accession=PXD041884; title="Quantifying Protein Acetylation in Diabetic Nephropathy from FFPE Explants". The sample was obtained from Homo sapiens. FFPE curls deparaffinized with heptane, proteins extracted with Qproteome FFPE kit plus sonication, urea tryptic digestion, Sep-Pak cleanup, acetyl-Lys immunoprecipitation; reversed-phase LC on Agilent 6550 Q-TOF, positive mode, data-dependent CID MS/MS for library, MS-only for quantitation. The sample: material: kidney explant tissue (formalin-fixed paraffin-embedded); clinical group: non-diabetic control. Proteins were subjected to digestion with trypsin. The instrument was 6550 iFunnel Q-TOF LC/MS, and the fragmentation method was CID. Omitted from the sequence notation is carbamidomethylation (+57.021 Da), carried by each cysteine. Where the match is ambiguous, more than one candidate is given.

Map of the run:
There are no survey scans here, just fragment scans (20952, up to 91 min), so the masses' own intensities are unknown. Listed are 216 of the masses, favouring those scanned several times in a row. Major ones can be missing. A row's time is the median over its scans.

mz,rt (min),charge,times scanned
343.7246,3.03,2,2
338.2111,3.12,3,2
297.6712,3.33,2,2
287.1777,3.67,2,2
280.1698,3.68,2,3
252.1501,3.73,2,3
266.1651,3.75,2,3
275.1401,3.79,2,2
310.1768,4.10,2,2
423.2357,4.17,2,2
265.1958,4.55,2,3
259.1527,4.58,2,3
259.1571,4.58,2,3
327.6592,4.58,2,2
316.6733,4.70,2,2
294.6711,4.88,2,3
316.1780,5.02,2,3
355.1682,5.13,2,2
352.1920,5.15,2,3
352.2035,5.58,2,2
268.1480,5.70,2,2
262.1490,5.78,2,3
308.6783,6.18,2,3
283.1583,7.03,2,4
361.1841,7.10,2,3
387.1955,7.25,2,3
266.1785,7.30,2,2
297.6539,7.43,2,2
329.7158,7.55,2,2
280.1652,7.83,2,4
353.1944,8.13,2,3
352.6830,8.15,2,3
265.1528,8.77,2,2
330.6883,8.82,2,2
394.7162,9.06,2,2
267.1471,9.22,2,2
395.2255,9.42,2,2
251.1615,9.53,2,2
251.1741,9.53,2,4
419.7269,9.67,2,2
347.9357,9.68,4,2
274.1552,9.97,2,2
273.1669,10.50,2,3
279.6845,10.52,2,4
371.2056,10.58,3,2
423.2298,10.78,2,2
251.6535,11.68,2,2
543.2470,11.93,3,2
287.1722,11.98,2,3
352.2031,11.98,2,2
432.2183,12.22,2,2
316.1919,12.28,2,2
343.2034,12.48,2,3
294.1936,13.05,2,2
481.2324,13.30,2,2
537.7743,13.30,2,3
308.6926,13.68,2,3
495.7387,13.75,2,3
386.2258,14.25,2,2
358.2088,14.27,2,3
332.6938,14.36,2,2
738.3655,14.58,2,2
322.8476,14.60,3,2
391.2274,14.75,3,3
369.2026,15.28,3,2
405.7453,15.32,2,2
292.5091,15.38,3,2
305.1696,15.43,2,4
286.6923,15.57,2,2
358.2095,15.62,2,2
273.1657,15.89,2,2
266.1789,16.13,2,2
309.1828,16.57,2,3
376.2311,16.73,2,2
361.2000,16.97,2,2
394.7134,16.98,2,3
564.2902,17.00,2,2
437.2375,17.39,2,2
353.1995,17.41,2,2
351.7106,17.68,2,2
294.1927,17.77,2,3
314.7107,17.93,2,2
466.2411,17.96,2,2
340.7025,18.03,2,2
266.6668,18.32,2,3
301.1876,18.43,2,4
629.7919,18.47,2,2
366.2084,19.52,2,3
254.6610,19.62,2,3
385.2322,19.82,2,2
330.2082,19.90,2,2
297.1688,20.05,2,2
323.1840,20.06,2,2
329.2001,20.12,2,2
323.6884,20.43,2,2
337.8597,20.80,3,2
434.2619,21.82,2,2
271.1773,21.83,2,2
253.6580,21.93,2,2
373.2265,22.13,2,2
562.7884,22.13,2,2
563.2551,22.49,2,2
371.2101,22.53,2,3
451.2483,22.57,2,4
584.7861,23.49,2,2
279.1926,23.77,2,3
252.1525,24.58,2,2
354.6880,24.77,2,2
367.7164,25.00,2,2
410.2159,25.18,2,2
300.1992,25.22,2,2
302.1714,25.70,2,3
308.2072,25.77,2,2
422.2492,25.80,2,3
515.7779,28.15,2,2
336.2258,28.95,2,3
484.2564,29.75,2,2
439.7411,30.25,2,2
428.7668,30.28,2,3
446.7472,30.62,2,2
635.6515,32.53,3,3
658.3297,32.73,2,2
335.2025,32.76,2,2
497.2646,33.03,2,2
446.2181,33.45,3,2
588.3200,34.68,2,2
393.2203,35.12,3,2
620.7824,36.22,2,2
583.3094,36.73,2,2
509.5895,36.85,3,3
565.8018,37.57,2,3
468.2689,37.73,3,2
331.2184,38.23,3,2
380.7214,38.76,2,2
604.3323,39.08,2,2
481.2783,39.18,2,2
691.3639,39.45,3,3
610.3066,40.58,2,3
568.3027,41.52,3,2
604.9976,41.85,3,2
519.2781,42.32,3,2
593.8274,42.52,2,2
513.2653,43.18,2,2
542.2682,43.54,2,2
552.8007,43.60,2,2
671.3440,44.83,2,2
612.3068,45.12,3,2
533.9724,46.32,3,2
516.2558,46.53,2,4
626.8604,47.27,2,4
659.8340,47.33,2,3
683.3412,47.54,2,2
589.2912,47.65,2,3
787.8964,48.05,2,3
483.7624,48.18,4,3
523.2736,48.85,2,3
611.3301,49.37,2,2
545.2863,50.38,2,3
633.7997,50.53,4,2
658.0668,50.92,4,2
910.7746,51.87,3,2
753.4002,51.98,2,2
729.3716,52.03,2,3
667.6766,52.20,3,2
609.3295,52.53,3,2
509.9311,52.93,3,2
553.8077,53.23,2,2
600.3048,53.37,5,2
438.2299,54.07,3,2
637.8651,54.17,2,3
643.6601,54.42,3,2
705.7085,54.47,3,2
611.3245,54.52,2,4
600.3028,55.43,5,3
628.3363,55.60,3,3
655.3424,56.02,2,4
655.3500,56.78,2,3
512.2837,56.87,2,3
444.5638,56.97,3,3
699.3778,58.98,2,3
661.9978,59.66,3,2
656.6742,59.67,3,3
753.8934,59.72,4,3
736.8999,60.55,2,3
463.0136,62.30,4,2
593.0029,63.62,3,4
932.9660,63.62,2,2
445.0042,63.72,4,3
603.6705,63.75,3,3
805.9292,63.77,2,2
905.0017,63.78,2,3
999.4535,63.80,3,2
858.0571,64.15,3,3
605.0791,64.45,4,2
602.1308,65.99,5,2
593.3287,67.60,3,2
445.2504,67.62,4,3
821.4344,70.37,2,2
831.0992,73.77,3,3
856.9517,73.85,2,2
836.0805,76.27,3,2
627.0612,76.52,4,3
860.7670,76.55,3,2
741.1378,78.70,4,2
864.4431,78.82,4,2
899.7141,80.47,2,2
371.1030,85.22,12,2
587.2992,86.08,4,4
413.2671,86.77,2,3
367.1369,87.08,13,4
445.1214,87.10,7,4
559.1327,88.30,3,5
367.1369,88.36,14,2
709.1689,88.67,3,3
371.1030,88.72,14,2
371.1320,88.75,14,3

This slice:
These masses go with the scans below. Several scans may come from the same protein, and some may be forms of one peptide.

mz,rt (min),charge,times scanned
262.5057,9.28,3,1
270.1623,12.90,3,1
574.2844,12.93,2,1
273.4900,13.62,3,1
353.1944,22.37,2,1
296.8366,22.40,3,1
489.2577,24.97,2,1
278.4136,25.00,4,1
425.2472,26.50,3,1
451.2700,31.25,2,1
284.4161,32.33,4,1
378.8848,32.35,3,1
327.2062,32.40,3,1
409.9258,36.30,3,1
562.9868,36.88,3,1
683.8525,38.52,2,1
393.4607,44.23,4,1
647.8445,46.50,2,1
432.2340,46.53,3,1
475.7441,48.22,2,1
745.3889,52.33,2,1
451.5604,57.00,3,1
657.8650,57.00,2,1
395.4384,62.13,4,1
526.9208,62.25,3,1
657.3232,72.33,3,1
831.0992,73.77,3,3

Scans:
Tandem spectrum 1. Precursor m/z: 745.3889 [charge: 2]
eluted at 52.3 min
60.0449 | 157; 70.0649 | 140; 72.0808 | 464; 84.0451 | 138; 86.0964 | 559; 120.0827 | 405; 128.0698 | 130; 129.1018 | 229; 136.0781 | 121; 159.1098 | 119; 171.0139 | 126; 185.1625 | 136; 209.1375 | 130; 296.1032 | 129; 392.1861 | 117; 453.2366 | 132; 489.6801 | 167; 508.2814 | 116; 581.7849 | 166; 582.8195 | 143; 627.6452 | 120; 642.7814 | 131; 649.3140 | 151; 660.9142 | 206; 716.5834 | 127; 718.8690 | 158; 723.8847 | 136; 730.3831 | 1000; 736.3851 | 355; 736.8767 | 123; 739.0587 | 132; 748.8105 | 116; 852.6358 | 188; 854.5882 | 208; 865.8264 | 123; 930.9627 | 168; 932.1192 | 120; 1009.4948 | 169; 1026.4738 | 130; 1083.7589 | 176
Best match: no peptide assigned

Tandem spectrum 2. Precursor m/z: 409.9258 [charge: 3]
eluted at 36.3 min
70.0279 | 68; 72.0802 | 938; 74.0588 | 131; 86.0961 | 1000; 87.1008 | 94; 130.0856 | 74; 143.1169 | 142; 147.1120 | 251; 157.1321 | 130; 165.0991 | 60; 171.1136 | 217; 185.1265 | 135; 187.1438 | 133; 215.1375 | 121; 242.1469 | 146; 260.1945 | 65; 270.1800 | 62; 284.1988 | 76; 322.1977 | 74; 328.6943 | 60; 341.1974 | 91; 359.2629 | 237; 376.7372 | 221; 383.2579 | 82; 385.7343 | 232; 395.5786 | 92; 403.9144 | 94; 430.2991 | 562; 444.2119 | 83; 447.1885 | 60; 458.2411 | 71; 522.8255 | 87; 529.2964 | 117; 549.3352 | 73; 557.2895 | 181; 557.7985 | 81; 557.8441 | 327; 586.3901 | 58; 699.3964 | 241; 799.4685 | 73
Best match: LAK(me)LSDGVAVLK
Est. probability: 70%
Close rivals: LAKLSD(me)GVAVLK [15%]
Source protein: 60 kDa heat shock protein, mitochondrial (HSPD1, P10809)
Ion assignments (top candidate): 72.0802 immonium V | 74.0588 y1^2 | 86.0961 immonium L/I | 87.1008 immonium L/I 13C | 130.0856 y1-NH3 | 147.1120 y1 | 157.1321 a2 | 185.1265 b2 | 260.1945 y2 | 270.1800 int(VAV) | 341.1974 b7-H2O^2 | 359.2629 y3 | 403.9144 prec-H2O^3 | 430.2991 y4 | 549.3352 y11-NH3^2 | 557.8441 y11^2 | 586.3901 y6 | 699.3964 b7

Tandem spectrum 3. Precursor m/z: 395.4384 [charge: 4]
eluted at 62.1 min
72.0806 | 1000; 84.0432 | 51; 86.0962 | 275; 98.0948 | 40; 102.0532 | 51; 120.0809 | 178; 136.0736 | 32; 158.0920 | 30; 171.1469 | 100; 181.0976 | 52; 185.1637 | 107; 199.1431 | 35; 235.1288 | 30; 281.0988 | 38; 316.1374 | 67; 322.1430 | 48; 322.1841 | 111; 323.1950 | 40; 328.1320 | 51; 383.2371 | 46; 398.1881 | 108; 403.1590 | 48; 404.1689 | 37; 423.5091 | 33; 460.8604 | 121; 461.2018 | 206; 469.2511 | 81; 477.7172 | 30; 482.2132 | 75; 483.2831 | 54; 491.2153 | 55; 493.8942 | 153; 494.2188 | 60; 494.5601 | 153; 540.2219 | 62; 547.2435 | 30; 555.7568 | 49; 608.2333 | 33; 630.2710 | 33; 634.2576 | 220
Best match: VVIGMDVAASEFFR with a calcium ion in place of two protons (+37.947 Da) (unlocalised)
Est. probability: 40%
Source protein: Alpha-enolase (ENO1, P06733), if the peptide is right
Ion assignments: 72.0806 immonium V | 84.0432 immonium E-H2O | 86.0962 immonium L/I | 102.0532 immonium E | 120.0809 immonium F | 158.0920 y1-NH3 | 171.1469 a2 | 199.1431 b2 | 235.1288 y3^2 | 322.1841 y2 | 469.2511 y3 | 540.2219 y9^2 | 634.2576 y11^2

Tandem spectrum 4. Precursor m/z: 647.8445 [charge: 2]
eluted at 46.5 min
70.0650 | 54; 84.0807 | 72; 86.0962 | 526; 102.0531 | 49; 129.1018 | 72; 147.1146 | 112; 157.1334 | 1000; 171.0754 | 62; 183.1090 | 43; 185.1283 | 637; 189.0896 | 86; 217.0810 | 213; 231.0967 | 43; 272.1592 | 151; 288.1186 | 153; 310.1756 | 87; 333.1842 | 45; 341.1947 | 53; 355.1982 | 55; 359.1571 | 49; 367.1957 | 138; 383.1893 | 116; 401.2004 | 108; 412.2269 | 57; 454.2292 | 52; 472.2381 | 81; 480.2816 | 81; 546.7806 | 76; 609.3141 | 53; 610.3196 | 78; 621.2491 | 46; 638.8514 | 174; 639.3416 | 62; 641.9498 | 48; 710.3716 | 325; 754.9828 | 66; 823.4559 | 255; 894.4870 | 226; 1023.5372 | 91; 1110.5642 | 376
Best match: ALSEALTELGYK
Est. probability: 99%
Source protein: Serine hydroxymethyltransferase, cytosolic (SHMT1, P34896)
Ion assignments: 84.0807 immonium K-NH3 | 86.0962 immonium L/I | 102.0531 immonium E | 129.1018 y1-H2O | 147.1146 y1 | 157.1334 a2 | 185.1283 b2 | 217.0810 int(SE) | 231.0967 int(TE) | 272.1592 b3 | 288.1186 int(SEA) | 310.1756 y2 | 367.1957 y3 | 383.1893 b4-H2O | 401.2004 b4 | 412.2269 y7^2 | 454.2292 b5-H2O | 472.2381 b5 | 480.2816 y4 | 546.7806 y10-H2O^2 | 609.3141 y5 | 638.8514 prec-H2O^2 | 639.3416 prec-NH3^2 | 710.3716 y6 | 823.4559 y7 | 894.4870 y8 | 1023.5372 y9 | 1110.5642 y10

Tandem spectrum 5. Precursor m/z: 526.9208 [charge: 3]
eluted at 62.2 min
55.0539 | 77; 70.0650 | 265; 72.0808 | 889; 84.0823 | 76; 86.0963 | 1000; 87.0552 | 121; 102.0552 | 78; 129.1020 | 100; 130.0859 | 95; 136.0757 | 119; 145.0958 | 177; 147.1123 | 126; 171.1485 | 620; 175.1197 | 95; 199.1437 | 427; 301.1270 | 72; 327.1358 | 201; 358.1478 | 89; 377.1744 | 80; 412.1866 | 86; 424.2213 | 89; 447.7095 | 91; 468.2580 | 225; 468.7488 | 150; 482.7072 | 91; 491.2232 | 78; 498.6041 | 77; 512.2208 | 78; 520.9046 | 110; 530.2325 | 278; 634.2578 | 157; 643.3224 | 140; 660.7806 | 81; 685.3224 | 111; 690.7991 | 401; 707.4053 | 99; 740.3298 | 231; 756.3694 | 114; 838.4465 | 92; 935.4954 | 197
Best match: VVIGMDVAASEFFR, carrying a potassium ion in place of a proton (+37.956 Da) at an undetermined site
Est. probability: 40%
Source protein: Alpha-enolase (ENO1, P06733), if the peptide is right
Ion assignments: 72.0808 immonium V | 86.0963 immonium L/I | 102.0552 immonium E | 171.1485 a2 | 175.1197 y1 | 199.1437 b2 | 520.9046 prec-H2O^3 | 634.2578 y11^2 | 685.3224 y5 | 690.7991 y12^2 | 740.3298 y13^2 | 756.3694 y6

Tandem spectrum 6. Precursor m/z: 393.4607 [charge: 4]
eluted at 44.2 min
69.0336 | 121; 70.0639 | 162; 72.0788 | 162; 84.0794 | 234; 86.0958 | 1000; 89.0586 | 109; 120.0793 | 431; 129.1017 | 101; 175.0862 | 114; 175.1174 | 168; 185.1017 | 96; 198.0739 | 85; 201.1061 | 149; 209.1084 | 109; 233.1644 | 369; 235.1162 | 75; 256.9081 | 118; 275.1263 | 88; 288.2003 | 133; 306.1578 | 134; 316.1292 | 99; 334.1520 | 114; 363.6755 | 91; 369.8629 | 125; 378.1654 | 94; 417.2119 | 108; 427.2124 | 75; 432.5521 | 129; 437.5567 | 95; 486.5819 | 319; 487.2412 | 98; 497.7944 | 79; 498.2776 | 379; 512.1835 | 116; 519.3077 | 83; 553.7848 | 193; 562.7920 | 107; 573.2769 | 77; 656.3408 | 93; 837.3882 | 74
Best match: LFWEPMKVHDIR
Est. probability: 99%
Source protein: Glutathione peroxidase 3 (GPX3, P22352) (or a close relative)
Ion assignments: 70.0639 immonium P | 72.0788 immonium V | 84.0794 immonium K-NH3 | 86.0958 immonium L/I | 120.0793 immonium F | 175.1174 y1 | 233.1644 a2 | 288.2003 y2 | 306.1578 int(FW-CO) | 316.1292 int(WE) | 334.1520 int(FW) | 437.5567 y10^3 | 486.5819 y11^3 | 553.7848 y9-H2O^2 | 562.7920 y9^2

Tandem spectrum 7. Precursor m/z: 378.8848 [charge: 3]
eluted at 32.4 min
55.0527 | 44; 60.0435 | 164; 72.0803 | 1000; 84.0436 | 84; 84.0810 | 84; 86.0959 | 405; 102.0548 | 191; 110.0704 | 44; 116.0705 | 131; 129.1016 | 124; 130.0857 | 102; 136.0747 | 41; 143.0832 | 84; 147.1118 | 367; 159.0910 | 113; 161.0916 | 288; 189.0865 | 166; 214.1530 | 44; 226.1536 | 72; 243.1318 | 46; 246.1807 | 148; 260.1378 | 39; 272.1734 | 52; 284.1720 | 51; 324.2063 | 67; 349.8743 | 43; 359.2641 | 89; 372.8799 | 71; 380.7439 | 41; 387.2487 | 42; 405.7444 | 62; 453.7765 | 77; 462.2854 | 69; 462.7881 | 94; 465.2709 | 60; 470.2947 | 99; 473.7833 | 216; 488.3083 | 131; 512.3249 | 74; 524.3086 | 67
Best match: STWLILHHK
Est. probability: 99%
Source protein: Cytochrome b5 (CYB5A, P00167)
Ion assignments: 60.0435 a1 | 84.0810 immonium K-NH3 | 86.0959 immonium L/I | 110.0704 immonium H | 129.1016 y1-H2O | 130.0857 y1-NH3 | 147.1118 y1 | 159.0910 immonium W | 161.0916 a2 | 189.0865 b2 | 284.1720 y2 | 324.2063 y5^2 | 349.8743 y8^3 | 372.8799 prec-H2O^3 | 380.7439 y6^2 | 465.2709 y7-NH3^2 | 473.7833 y7^2 | 524.3086 y8^2

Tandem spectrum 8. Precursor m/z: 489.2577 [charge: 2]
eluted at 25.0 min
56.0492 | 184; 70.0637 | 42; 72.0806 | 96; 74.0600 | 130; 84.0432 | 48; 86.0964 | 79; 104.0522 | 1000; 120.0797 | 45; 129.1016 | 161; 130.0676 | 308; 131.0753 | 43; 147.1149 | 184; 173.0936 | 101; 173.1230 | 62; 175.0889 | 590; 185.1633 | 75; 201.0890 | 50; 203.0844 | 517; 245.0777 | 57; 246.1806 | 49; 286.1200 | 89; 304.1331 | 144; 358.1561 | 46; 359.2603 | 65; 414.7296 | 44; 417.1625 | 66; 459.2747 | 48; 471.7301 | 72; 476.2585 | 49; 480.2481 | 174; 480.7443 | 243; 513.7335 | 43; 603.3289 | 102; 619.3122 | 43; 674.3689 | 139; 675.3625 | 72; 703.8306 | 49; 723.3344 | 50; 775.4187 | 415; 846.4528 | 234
Best match: MATADEIVK
Est. probability: 90%
Source protein: Triokinase/FMN cyclase (TKFC, Q3LXA3)
Ion assignments: 72.0806 immonium V | 74.0600 immonium T | 84.0432 immonium E-H2O | 86.0964 immonium L/I | 104.0522 immonium M | 129.1016 y1-H2O | 147.1149 y1 | 173.0936 int(AT) | 175.0889 a2 | 203.0844 b2 | 245.0777 int(DE) | 246.1806 y2 | 286.1200 b3-H2O | 304.1331 b3 | 359.2603 y3 | 414.7296 y8-H2O^2 | 417.1625 int(TADE) | 480.2481 prec-H2O^2 | 480.7443 prec-NH3^2 | 603.3289 y5 | 674.3689 y6 | 775.4187 y7 | 846.4528 y8

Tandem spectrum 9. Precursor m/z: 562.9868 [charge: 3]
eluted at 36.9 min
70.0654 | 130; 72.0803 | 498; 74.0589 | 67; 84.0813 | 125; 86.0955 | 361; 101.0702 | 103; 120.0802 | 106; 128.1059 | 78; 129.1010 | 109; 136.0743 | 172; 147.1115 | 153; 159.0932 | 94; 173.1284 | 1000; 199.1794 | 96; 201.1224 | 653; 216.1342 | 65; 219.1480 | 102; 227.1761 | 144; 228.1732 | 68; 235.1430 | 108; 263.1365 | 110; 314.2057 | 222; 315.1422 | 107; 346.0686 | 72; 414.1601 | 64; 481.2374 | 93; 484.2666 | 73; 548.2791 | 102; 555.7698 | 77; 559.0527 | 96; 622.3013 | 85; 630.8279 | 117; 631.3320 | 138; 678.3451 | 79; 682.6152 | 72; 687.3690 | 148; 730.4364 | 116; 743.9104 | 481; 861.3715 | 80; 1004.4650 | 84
Best match: TVIIEQSWGSPK(me)VTK
Est. probability: 35%
Source protein: 60 kDa heat shock protein, mitochondrial (HSPD1, P10809), if the peptide is right
Ion assignments: 70.0654 immonium P | 72.0803 immonium V | 74.0589 y1^2 | 84.0813 immonium K-NH3 | 86.0955 immonium L/I | 101.0702 immonium Q | 129.1010 y1-H2O | 147.1115 y1 | 159.0932 immonium W | 173.1284 a2 | 201.1224 b2 | 314.2057 b3 | 630.8279 y11^2 | 631.3320 y11^2 13C | 687.3690 y12^2 | 730.4364 y7 | 743.9104 y13^2

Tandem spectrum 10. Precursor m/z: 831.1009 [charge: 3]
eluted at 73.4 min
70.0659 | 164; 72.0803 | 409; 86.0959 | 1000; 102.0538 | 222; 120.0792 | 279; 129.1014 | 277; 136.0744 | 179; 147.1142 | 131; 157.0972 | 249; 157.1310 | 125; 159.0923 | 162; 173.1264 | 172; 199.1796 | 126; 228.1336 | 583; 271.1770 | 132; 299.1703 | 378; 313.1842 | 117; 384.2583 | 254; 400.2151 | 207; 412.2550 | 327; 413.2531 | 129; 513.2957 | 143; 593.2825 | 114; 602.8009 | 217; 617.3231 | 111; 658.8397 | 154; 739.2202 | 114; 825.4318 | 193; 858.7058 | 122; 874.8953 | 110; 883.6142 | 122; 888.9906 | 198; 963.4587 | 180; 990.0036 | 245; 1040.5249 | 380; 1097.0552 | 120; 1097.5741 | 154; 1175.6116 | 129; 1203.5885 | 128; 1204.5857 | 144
Best match: GVAALTSDPAVQAIVLDTASDVLDK with a sodium ion in place of a proton (+21.982 Da); the site is not settled
Est. probability: 40%
Source protein: Talin-1 (TLN1, Q9Y490), if the peptide is right
Ion assignments: 70.0659 immonium P | 72.0803 immonium V | 86.0959 immonium L/I | 129.1014 a2 | 147.1142 y1 | 157.0972 b2 | 228.1336 b3 | 271.1770 a4 | 299.1703 b4 | 313.1842 int(QAI) | 384.2583 a5 | 412.2550 b5 | 513.2957 b6 | 825.4318 prec-NH3^3 | 963.4587 y9 | 990.0036 y19^2 | 1040.5249 y20^2 | 1097.0552 y21^2 | 1175.6116 y11 | 1203.5885 b13 | 1204.5857 b13 13C

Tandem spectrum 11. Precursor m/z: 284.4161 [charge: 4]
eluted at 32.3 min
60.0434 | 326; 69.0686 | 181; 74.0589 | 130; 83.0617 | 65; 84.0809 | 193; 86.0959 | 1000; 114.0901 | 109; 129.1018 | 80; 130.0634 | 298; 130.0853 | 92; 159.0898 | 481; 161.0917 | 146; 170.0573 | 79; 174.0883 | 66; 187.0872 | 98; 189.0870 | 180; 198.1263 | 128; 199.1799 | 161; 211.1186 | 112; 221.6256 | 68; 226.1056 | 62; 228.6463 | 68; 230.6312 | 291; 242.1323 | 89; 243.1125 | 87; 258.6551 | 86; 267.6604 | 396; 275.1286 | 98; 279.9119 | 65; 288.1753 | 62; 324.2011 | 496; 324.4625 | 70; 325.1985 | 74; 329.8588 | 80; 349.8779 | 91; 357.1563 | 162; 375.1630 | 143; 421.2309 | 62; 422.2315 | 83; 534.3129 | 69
Same neutral mass as scan 7, at another charge and at about the same time. Recurring here: scan 7's b2, y5^2 and y8^3.
Best match: STWLILHHK
Est. probability: 99%
Source protein: Cytochrome b5 (CYB5A, P00167)
Ion assignments: 60.0434 a1 | 74.0589 y1^2 | 84.0809 immonium K-NH3 | 86.0959 immonium L/I | 129.1018 y1-H2O | 130.0853 y1-NH3 | 159.0898 immonium W | 161.0917 a2 | 189.0870 b2 | 211.1186 y3^2 | 267.6604 y4^2 | 279.9119 prec-H2O^4 | 324.2011 y5^2 | 349.8779 y8^3 | 357.1563 b3-H2O | 375.1630 b3 | 421.2309 y3 | 534.3129 y4

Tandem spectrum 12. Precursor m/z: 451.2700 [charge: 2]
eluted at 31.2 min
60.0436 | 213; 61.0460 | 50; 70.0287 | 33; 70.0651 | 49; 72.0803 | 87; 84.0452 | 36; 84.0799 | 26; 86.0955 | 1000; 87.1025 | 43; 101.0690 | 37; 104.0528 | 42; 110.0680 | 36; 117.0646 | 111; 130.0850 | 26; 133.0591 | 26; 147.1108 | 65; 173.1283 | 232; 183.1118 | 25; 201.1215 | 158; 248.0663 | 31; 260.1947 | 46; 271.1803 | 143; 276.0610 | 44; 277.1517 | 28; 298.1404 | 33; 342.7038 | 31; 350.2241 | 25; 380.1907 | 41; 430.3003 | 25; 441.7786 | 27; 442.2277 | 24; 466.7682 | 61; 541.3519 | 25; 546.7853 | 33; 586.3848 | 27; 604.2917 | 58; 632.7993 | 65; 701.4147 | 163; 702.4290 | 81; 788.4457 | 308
Best match: LSDGVAVLK
Est. probability: 99%
Source protein: 60 kDa heat shock protein, mitochondrial (HSPD1, P10809)
Ion assignments: 60.0436 immonium S | 72.0803 immonium V | 84.0799 immonium K-NH3 | 86.0955 immonium L/I | 130.0850 y1-NH3 | 147.1108 y1 | 173.1283 a2 | 183.1118 b2-H2O | 201.1215 b2 | 260.1947 y2 | 298.1404 b3-H2O | 430.3003 y4 | 586.3848 y6 | 701.4147 y7 | 788.4457 y8

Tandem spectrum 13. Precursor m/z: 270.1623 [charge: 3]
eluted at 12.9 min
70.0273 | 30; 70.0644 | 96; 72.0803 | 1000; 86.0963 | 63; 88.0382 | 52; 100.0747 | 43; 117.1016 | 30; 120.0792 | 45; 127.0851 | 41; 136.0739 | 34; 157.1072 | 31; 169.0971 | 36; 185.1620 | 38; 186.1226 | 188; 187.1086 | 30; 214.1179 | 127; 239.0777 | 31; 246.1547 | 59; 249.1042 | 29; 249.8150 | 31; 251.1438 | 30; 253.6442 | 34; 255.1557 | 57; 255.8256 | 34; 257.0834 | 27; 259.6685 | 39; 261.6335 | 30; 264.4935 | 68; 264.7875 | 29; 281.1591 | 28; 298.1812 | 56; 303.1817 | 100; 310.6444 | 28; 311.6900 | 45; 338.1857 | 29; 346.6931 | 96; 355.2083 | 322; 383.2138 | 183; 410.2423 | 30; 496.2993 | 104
Best match: VNVIHAR
Est. probability: 90%
Source protein: AP-2 complex subunit mu (AP2M1, Q96CW1)
Ion assignments: 72.0803 immonium V | 86.0963 immonium L/I | 157.1072 y1-H2O | 186.1226 a2 | 214.1179 b2 | 246.1547 y2 | 346.6931 y6-NH3^2 | 355.2083 y6^2 | 383.2138 y3 | 496.2993 y4

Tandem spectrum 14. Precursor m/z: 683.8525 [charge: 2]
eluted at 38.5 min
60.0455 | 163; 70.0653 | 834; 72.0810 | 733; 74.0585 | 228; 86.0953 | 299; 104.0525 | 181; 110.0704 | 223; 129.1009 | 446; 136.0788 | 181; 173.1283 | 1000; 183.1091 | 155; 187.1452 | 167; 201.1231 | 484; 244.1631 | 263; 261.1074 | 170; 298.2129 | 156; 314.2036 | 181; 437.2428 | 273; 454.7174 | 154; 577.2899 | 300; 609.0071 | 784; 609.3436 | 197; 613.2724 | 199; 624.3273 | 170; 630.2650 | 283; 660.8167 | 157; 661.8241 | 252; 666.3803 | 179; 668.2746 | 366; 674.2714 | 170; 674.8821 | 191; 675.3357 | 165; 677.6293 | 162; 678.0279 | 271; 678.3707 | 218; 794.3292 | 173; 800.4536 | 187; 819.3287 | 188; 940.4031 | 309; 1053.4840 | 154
Best match: TVIIEQSWGSPK and a sodium ion in place of a proton (+21.982 Da), position not fixed by the fragments
Est. probability: 40%
Source protein: 60 kDa heat shock protein, mitochondrial (HSPD1, P10809), if the peptide is right
Ion assignments: 70.0653 immonium P | 72.0810 immonium V | 74.0585 a1 | 86.0953 immonium L/I | 129.1009 y1-H2O | 173.1283 a2 | 183.1091 b2-H2O | 201.1231 b2 | 244.1631 y2 | 314.2036 b3 | 675.3357 prec-NH3^2 | 940.4031 y8 | 1053.4840 y9

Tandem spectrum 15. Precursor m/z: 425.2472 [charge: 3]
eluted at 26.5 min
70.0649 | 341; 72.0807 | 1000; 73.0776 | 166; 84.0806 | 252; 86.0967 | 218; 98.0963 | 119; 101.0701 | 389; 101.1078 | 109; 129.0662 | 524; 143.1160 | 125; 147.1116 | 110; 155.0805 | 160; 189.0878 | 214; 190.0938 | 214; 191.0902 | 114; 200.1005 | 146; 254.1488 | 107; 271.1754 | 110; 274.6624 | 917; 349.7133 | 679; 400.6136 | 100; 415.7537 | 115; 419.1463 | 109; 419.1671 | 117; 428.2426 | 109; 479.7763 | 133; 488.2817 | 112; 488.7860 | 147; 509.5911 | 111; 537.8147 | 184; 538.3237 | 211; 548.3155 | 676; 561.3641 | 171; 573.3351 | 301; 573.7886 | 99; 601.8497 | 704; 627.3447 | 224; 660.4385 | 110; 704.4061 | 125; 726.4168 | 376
Best match: AGAVEK(me)GVPLYR
Est. probability: 75%
Close rivals: AGAVE(me)KGVPLYR [15%]
Source protein: Alpha-enolase (ENO1, P06733)
Ion assignments (top candidate): 70.0649 immonium P | 72.0807 immonium V | 86.0967 immonium L/I | 101.0701 a2 | 129.0662 b2 | 200.1005 b3 | 254.1488 int(GVP) | 274.6624 y4^2 | 479.7763 y8-NH3^2 | 488.2817 y8^2 | 537.8147 y9^2 | 548.3155 y4 | 573.3351 y10^2 | 601.8497 y11^2 | 627.3447 b7 | 704.4061 y6 | 726.4168 b8

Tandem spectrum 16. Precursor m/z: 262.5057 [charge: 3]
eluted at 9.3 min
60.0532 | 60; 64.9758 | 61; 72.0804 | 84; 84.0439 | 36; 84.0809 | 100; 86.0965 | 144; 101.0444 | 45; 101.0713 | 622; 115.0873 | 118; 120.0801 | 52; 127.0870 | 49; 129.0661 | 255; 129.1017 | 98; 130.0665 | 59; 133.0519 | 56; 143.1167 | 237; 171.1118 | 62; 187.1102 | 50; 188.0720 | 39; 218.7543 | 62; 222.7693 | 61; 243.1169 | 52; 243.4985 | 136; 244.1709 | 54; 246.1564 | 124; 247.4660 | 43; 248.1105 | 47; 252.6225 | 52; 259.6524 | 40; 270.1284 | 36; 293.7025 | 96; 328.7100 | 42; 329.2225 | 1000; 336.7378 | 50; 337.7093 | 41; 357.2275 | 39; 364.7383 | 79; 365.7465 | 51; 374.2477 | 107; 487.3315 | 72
Best match: GAAVIKAR
Est. probability: 99%
Source protein: Malate dehydrogenase, cytoplasmic (MDH1, P40925)
Ion assignments: 72.0804 immonium V | 84.0809 immonium K-NH3 | 86.0965 immonium L/I | 101.0713 a2 | 129.0661 b2 | 143.1167 int(AV-CO) | 171.1118 int(AV) | 244.1709 y4^2 | 246.1564 y2 | 293.7025 y5^2 | 329.2225 y6^2 | 357.2275 y3-NH3 | 364.7383 y7^2 | 374.2477 y3 | 487.3315 y4

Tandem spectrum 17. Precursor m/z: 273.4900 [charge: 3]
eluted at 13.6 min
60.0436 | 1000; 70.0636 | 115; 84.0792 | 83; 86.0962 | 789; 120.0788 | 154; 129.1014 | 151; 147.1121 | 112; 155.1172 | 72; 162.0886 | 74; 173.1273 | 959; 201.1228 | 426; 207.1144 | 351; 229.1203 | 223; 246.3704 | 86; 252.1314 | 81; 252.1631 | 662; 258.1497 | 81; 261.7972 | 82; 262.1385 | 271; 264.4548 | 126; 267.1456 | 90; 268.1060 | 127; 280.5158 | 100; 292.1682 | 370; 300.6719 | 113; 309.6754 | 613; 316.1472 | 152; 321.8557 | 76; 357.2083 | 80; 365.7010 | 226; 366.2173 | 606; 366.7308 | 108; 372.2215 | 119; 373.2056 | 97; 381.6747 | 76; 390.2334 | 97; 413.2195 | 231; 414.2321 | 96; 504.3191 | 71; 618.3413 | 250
Best match: SIDLKDK
Est. probability: 90%
Source protein: 60 kDa heat shock protein, mitochondrial (HSPD1, P10809) (or a close relative)
Ion assignments: 60.0436 a1 | 84.0792 immonium K-NH3 | 86.0962 immonium L/I | 129.1014 y1-H2O | 147.1121 y1 | 173.1273 a2 | 201.1228 b2 | 252.1631 y4^2 | 262.1385 y2 | 300.6719 y5-H2O^2 | 309.6754 y5^2 | 316.1472 b3 | 357.2083 y6-H2O^2 | 366.2173 y6^2 | 372.2215 y3-H2O | 373.2056 y3-NH3 | 390.2334 y3 | 618.3413 y5

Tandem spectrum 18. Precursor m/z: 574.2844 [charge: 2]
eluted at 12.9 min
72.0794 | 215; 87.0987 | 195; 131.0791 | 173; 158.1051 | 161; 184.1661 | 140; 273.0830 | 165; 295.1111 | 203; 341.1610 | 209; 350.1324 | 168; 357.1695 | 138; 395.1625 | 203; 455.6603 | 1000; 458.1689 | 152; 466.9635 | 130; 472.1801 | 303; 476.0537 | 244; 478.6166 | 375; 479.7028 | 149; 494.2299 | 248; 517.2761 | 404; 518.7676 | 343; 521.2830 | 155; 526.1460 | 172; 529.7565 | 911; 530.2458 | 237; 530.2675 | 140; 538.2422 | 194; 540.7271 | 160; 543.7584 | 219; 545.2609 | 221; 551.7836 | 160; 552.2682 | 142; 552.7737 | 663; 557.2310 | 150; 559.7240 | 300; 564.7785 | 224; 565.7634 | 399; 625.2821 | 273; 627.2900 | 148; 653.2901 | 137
Best match: none found

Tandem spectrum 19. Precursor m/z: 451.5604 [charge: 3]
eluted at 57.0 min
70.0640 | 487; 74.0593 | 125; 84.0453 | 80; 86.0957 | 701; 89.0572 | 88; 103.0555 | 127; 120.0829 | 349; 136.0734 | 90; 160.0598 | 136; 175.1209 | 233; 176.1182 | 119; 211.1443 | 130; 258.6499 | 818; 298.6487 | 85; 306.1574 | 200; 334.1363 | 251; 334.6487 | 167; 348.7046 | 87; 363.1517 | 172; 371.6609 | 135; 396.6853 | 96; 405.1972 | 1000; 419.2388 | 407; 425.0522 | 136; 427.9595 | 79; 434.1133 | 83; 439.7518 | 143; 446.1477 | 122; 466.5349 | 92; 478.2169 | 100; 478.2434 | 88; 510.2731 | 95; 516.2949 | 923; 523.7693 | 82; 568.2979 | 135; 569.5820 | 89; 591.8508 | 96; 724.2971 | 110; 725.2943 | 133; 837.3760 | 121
Best match: FLVGPDGIPIMR plus a calcium ion in place of two protons (+37.947 Da), site not determined
Est. probability: 40%
Source protein: Glutathione peroxidase 3 (GPX3, P22352), if the peptide is right
Ion assignments: 70.0640 immonium P | 86.0957 immonium L/I | 120.0829 immonium F | 175.1209 y1 | 211.1443 int(IP) | 258.6499 y4^2 | 306.1574 y2 | 419.2388 y3 | 516.2949 y4 | 724.2971 b7 | 837.3760 b8

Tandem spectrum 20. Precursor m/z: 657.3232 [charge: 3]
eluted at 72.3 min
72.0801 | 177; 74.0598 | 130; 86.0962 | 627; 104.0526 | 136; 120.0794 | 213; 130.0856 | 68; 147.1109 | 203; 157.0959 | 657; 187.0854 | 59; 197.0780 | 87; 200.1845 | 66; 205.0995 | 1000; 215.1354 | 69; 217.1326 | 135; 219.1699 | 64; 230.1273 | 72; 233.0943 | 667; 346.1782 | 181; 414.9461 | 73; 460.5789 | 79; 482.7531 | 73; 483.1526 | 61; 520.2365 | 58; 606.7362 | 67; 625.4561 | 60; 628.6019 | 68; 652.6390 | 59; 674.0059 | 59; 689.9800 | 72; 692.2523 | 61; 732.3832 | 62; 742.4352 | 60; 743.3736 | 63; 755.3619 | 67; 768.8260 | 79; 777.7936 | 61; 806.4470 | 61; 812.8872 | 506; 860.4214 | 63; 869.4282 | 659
Best match: no reliable match

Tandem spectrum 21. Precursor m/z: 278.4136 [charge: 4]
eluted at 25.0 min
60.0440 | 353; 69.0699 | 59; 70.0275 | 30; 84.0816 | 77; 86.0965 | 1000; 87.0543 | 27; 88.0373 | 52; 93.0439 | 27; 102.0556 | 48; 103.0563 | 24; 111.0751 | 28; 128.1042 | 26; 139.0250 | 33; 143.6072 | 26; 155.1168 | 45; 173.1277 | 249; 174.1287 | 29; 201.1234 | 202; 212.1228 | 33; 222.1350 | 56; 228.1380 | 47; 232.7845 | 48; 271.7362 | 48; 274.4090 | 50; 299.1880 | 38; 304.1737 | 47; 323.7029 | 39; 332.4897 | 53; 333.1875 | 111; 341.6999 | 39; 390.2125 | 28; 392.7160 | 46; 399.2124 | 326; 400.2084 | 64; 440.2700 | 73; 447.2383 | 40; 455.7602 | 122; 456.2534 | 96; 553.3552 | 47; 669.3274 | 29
Best match: LSLDELHRK
Est. probability: 99%
Source protein: Sodium/potassium-transporting ATPase subunit alpha-1 (ATP1A1, P05023)
Ion assignments: 60.0440 immonium S | 84.0816 immonium K-NH3 | 86.0965 immonium L/I | 102.0556 immonium E | 173.1277 a2 | 174.1287 a2 13C | 201.1234 b2 | 212.1228 y3-NH3^2 | 228.1380 y5^3 | 304.1737 y7^3 | 333.1875 y8^3 | 341.6999 y5^2 | 390.2125 y6-H2O^2 | 399.2124 y6^2 | 440.2700 y3 | 447.2383 y7-NH3^2 | 455.7602 y7^2 | 553.3552 y4

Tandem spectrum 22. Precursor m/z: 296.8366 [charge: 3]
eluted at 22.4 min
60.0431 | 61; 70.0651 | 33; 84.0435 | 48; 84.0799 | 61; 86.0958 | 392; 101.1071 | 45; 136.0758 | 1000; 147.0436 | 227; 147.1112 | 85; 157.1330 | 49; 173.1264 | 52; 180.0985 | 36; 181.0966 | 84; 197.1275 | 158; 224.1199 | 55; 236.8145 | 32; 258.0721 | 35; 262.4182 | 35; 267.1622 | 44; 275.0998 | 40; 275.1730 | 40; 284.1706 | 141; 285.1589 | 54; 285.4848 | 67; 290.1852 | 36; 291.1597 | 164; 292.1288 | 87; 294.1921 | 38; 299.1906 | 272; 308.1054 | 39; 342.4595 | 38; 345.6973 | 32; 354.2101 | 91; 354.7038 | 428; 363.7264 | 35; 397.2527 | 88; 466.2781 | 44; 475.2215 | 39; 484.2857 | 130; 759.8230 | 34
Best match: YQLSIHK
Est. probability: 99%
Source protein: Sodium/potassium-transporting ATPase subunit alpha-1 (ATP1A1, P05023)
Ion assignments: 60.0431 immonium S | 84.0435 immonium Q-NH3 | 84.0799 immonium K-NH3 | 86.0958 immonium L/I | 101.1071 immonium K | 136.0758 immonium Y | 147.1112 y1 | 275.0998 b2-NH3 | 284.1706 y2 | 290.1852 y5-H2O^2 | 291.1597 prec-NH3^3 | 292.1288 b2 | 299.1906 y5^2 | 354.2101 y6-H2O^2 | 354.7038 y6-NH3^2 | 397.2527 y3 | 466.2781 y4-H2O | 475.2215 b4-NH3 | 484.2857 y4

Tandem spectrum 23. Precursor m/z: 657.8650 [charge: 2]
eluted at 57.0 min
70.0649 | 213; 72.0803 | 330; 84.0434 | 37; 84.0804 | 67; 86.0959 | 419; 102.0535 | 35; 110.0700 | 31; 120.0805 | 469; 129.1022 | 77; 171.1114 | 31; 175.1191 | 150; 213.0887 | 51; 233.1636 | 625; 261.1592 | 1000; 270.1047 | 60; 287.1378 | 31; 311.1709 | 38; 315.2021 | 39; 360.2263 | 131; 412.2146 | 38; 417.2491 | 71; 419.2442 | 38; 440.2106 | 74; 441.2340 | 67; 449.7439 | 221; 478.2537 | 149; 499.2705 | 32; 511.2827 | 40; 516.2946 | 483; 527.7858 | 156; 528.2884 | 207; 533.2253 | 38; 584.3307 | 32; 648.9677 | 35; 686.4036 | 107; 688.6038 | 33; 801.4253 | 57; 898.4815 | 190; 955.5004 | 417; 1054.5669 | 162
Best match: FLVGPDGIPIMR
Est. probability: 99%
Source protein: Glutathione peroxidase 3 (GPX3, P22352)
Ion assignments: 70.0649 immonium P | 72.0803 immonium V | 86.0959 immonium L/I | 120.0805 immonium F | 171.1114 int(GI) | 175.1191 y1 | 213.0887 int(PD) | 233.1636 a2 | 261.1592 b2 | 360.2263 b3 | 417.2491 b4 | 419.2442 y3 | 441.2340 y8-NH3^2 | 449.7439 y8^2 | 478.2537 y9^2 | 499.2705 y4-NH3 | 516.2946 y4 | 527.7858 y10^2 | 584.3307 y11^2 | 686.4036 y6 | 801.4253 y7 | 898.4815 y8 | 955.5004 y9 | 1054.5669 y10

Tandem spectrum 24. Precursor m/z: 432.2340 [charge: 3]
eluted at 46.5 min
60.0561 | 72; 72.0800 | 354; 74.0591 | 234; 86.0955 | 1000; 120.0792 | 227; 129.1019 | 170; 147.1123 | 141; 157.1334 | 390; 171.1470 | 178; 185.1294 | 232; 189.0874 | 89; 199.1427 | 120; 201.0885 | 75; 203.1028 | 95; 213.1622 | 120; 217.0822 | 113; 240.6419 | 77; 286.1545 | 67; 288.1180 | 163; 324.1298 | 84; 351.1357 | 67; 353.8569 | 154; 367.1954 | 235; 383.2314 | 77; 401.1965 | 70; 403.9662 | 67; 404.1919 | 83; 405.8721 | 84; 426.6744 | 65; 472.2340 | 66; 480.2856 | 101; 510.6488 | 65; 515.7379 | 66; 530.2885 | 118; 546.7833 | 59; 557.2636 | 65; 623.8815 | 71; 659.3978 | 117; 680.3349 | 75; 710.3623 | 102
Same neutral mass as scan 4, in a different charge state and at about the same time. Shared peaks include scan 4's b2, b4, b5, y1, y3, y4 and y6.
Best match: ALSEALTELGYK
Est. probability: 99%
Source protein: Serine hydroxymethyltransferase, cytosolic (SHMT1, P34896)
Ion assignments: 74.0591 y1^2 | 86.0955 immonium L/I | 129.1019 y1-H2O | 147.1123 y1 | 157.1334 a2 | 185.1294 b2 | 240.6419 y4^2 | 288.1180 int(SEA) | 367.1954 y3 | 401.1965 b4 | 472.2340 b5 | 480.2856 y4 | 546.7833 y10-H2O^2 | 710.3623 y6

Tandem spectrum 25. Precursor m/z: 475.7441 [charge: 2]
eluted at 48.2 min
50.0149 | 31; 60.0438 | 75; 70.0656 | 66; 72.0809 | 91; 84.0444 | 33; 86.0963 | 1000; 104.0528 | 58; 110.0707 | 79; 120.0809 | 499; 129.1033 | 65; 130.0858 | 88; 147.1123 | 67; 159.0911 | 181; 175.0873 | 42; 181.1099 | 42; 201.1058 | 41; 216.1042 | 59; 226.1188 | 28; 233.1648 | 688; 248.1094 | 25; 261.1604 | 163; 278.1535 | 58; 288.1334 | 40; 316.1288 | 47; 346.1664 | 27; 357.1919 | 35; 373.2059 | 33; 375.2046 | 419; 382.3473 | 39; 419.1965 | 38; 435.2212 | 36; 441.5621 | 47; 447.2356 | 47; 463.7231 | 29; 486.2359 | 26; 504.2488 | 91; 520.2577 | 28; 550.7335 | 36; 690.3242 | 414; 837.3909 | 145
Best match: LFWEPMK
Est. probability: 99%
Source protein: Glutathione peroxidase 3 (GPX3, P22352) (or a close relative)
Ion assignments: 70.0656 immonium P | 84.0444 immonium E-H2O | 86.0963 immonium L/I | 104.0528 immonium M | 120.0809 immonium F | 129.1033 y1-H2O | 130.0858 y1-NH3 | 147.1123 y1 | 159.0911 immonium W | 233.1648 a2 | 261.1604 b2 | 278.1535 y2 | 288.1334 int(WE-CO) | 316.1288 int(WE) | 357.1919 y3-H2O | 375.2046 y3 | 419.1965 y6^2 | 447.2356 b3 | 486.2359 y4-H2O | 504.2488 y4 | 690.3242 y5 | 837.3909 y6

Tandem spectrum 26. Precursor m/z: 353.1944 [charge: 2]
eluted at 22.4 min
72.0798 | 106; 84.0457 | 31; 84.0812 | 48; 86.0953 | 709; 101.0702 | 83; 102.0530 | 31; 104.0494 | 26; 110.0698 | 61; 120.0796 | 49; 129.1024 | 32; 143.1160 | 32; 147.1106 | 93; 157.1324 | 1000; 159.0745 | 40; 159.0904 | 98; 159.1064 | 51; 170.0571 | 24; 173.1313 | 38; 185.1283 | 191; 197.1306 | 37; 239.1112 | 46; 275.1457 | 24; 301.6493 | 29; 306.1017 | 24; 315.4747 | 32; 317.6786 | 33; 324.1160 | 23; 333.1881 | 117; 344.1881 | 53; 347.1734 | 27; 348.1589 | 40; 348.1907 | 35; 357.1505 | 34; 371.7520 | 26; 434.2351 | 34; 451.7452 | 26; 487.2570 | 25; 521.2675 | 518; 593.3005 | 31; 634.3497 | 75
Best match: ALSTASR
Est. probability: 85%
Source protein: Semaphorin-5B (SEMA5B, Q9P283)
Ion assignments: 86.0953 immonium L/I | 157.1324 a2 | 159.0745 int(AS) | 185.1283 b2 | 317.6786 y6^2 | 333.1881 y3 | 434.2351 y4 | 521.2675 y5 | 634.3497 y6

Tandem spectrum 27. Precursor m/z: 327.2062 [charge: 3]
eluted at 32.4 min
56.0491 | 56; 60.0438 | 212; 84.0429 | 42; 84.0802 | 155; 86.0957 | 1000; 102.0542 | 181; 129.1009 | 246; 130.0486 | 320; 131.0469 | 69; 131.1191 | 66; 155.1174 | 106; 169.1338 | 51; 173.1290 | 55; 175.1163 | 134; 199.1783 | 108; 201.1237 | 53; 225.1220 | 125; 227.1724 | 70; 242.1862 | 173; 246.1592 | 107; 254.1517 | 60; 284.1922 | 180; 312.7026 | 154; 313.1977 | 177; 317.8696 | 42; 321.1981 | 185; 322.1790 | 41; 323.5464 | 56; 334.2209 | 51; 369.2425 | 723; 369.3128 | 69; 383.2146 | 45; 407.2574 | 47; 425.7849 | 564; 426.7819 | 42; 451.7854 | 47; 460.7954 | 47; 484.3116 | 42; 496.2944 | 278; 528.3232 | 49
Best match: (ac)-SILKIHAR
Est. probability: 99%
Source protein: Alpha-enolase (ENO1, P06733)
Ion assignments: 60.0438 immonium S | 84.0802 immonium K-NH3 | 86.0957 immonium L/I | 102.0542 a1 | 130.0486 b1 | 175.1163 y1 | 225.1220 b2-H2O | 242.1862 int(LK) | 246.1592 y2 | 284.1922 y7^3 | 312.7026 y5^2 | 321.1981 prec-H2O^3 | 369.2425 y6^2 | 383.2146 y3 | 425.7849 y7^2 | 484.3116 b4 | 496.2944 y4

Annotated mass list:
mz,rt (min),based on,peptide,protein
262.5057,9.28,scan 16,GAAVIKAR,MDH1
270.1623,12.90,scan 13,VNVIHAR,AP2M1
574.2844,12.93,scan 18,unknown,-
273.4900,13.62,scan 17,SIDLKDK,HSPD1 (or a close relative)
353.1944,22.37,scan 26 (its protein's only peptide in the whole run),ALSTASR,SEMA5B (rests on one peptide)
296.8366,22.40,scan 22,YQLSIHK,ATP1A1
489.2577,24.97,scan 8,MATADEIVK,TKFC
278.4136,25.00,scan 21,LSLDELHRK,ATP1A1
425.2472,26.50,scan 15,AGAVEK(me)GVPLYR (site uncertain),ENO1
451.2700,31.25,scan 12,LSDGVAVLK,HSPD1
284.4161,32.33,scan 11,STWLILHHK,CYB5A
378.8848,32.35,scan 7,STWLILHHK,CYB5A
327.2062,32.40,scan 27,(ac)-SILKIHAR,ENO1
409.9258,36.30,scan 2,LAK(me)LSDGVAVLK (site uncertain),HSPD1
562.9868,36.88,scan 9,TVIIEQSWGSPK(me)VTK (only a guess),"HSPD1, if the peptide is right"
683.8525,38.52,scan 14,"TVIIEQSWGSPK, carrying a sodium ion in place of a proton (+21.982 Da) at an undetermined site (only a guess)","HSPD1, if the peptide is right"
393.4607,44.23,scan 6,LFWEPMKVHDIR,GPX3 (or a close relative)
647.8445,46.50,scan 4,ALSEALTELGYK,SHMT1
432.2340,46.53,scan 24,ALSEALTELGYK,SHMT1
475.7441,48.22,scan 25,LFWEPMK,GPX3 (or a close relative)
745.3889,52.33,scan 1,unknown,-
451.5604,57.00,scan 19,FLVGPDGIPIMR with a calcium ion in place of two protons (+37.947 Da); the site is not settled (only a guess),"GPX3, if the peptide is right"
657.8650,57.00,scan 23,FLVGPDGIPIMR,GPX3
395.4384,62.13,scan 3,"VVIGMDVAASEFFR and a calcium ion in place of two protons (+37.947 Da), position not fixed by the fragments (only a guess)","ENO1, if the peptide is right"
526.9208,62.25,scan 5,"VVIGMDVAASEFFR plus a potassium ion in place of a proton (+37.956 Da), site not determined (only a guess)","ENO1, if the peptide is right"
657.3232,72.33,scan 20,unknown,-
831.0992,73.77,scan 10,GVAALTSDPAVQAIVLDTASDVLDK + a sodium ion in place of a proton (+21.982 Da) (site open) (only a guess),"TLN1, if the peptide is right"

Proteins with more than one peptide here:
- Scans 2, 12 and 17: 3 peptides of 60 kDa heat shock protein, mitochondrial (HSPD1, P10809). These scans cover residues 83-89 and 394-405 of its 573 residues. 1 of the peptides could also come from a close relative. Scans 9 and 14 may belong here too.
- Scans 6, 23 and 25: 3 peptides of Glutathione peroxidase 3 (GPX3, P22352). These scans cover residues 169-180 and 186-197 of its 226 residues. 2 of the peptides could also come from a close relative. Scan 19 may belong here too.
- Scans 15 and 27: 2 peptides of Alpha-enolase (ENO1, P06733). These scans cover residues 2-9 and 121-132 of its 434 residues. Scans 3 and 5 may belong here too.
- Scans 21 and 22: 2 peptides of Sodium/potassium-transporting ATPase subunit alpha-1 (ATP1A1, P05023). These scans cover residues 46-54 and 488-494 of its 1023 residues.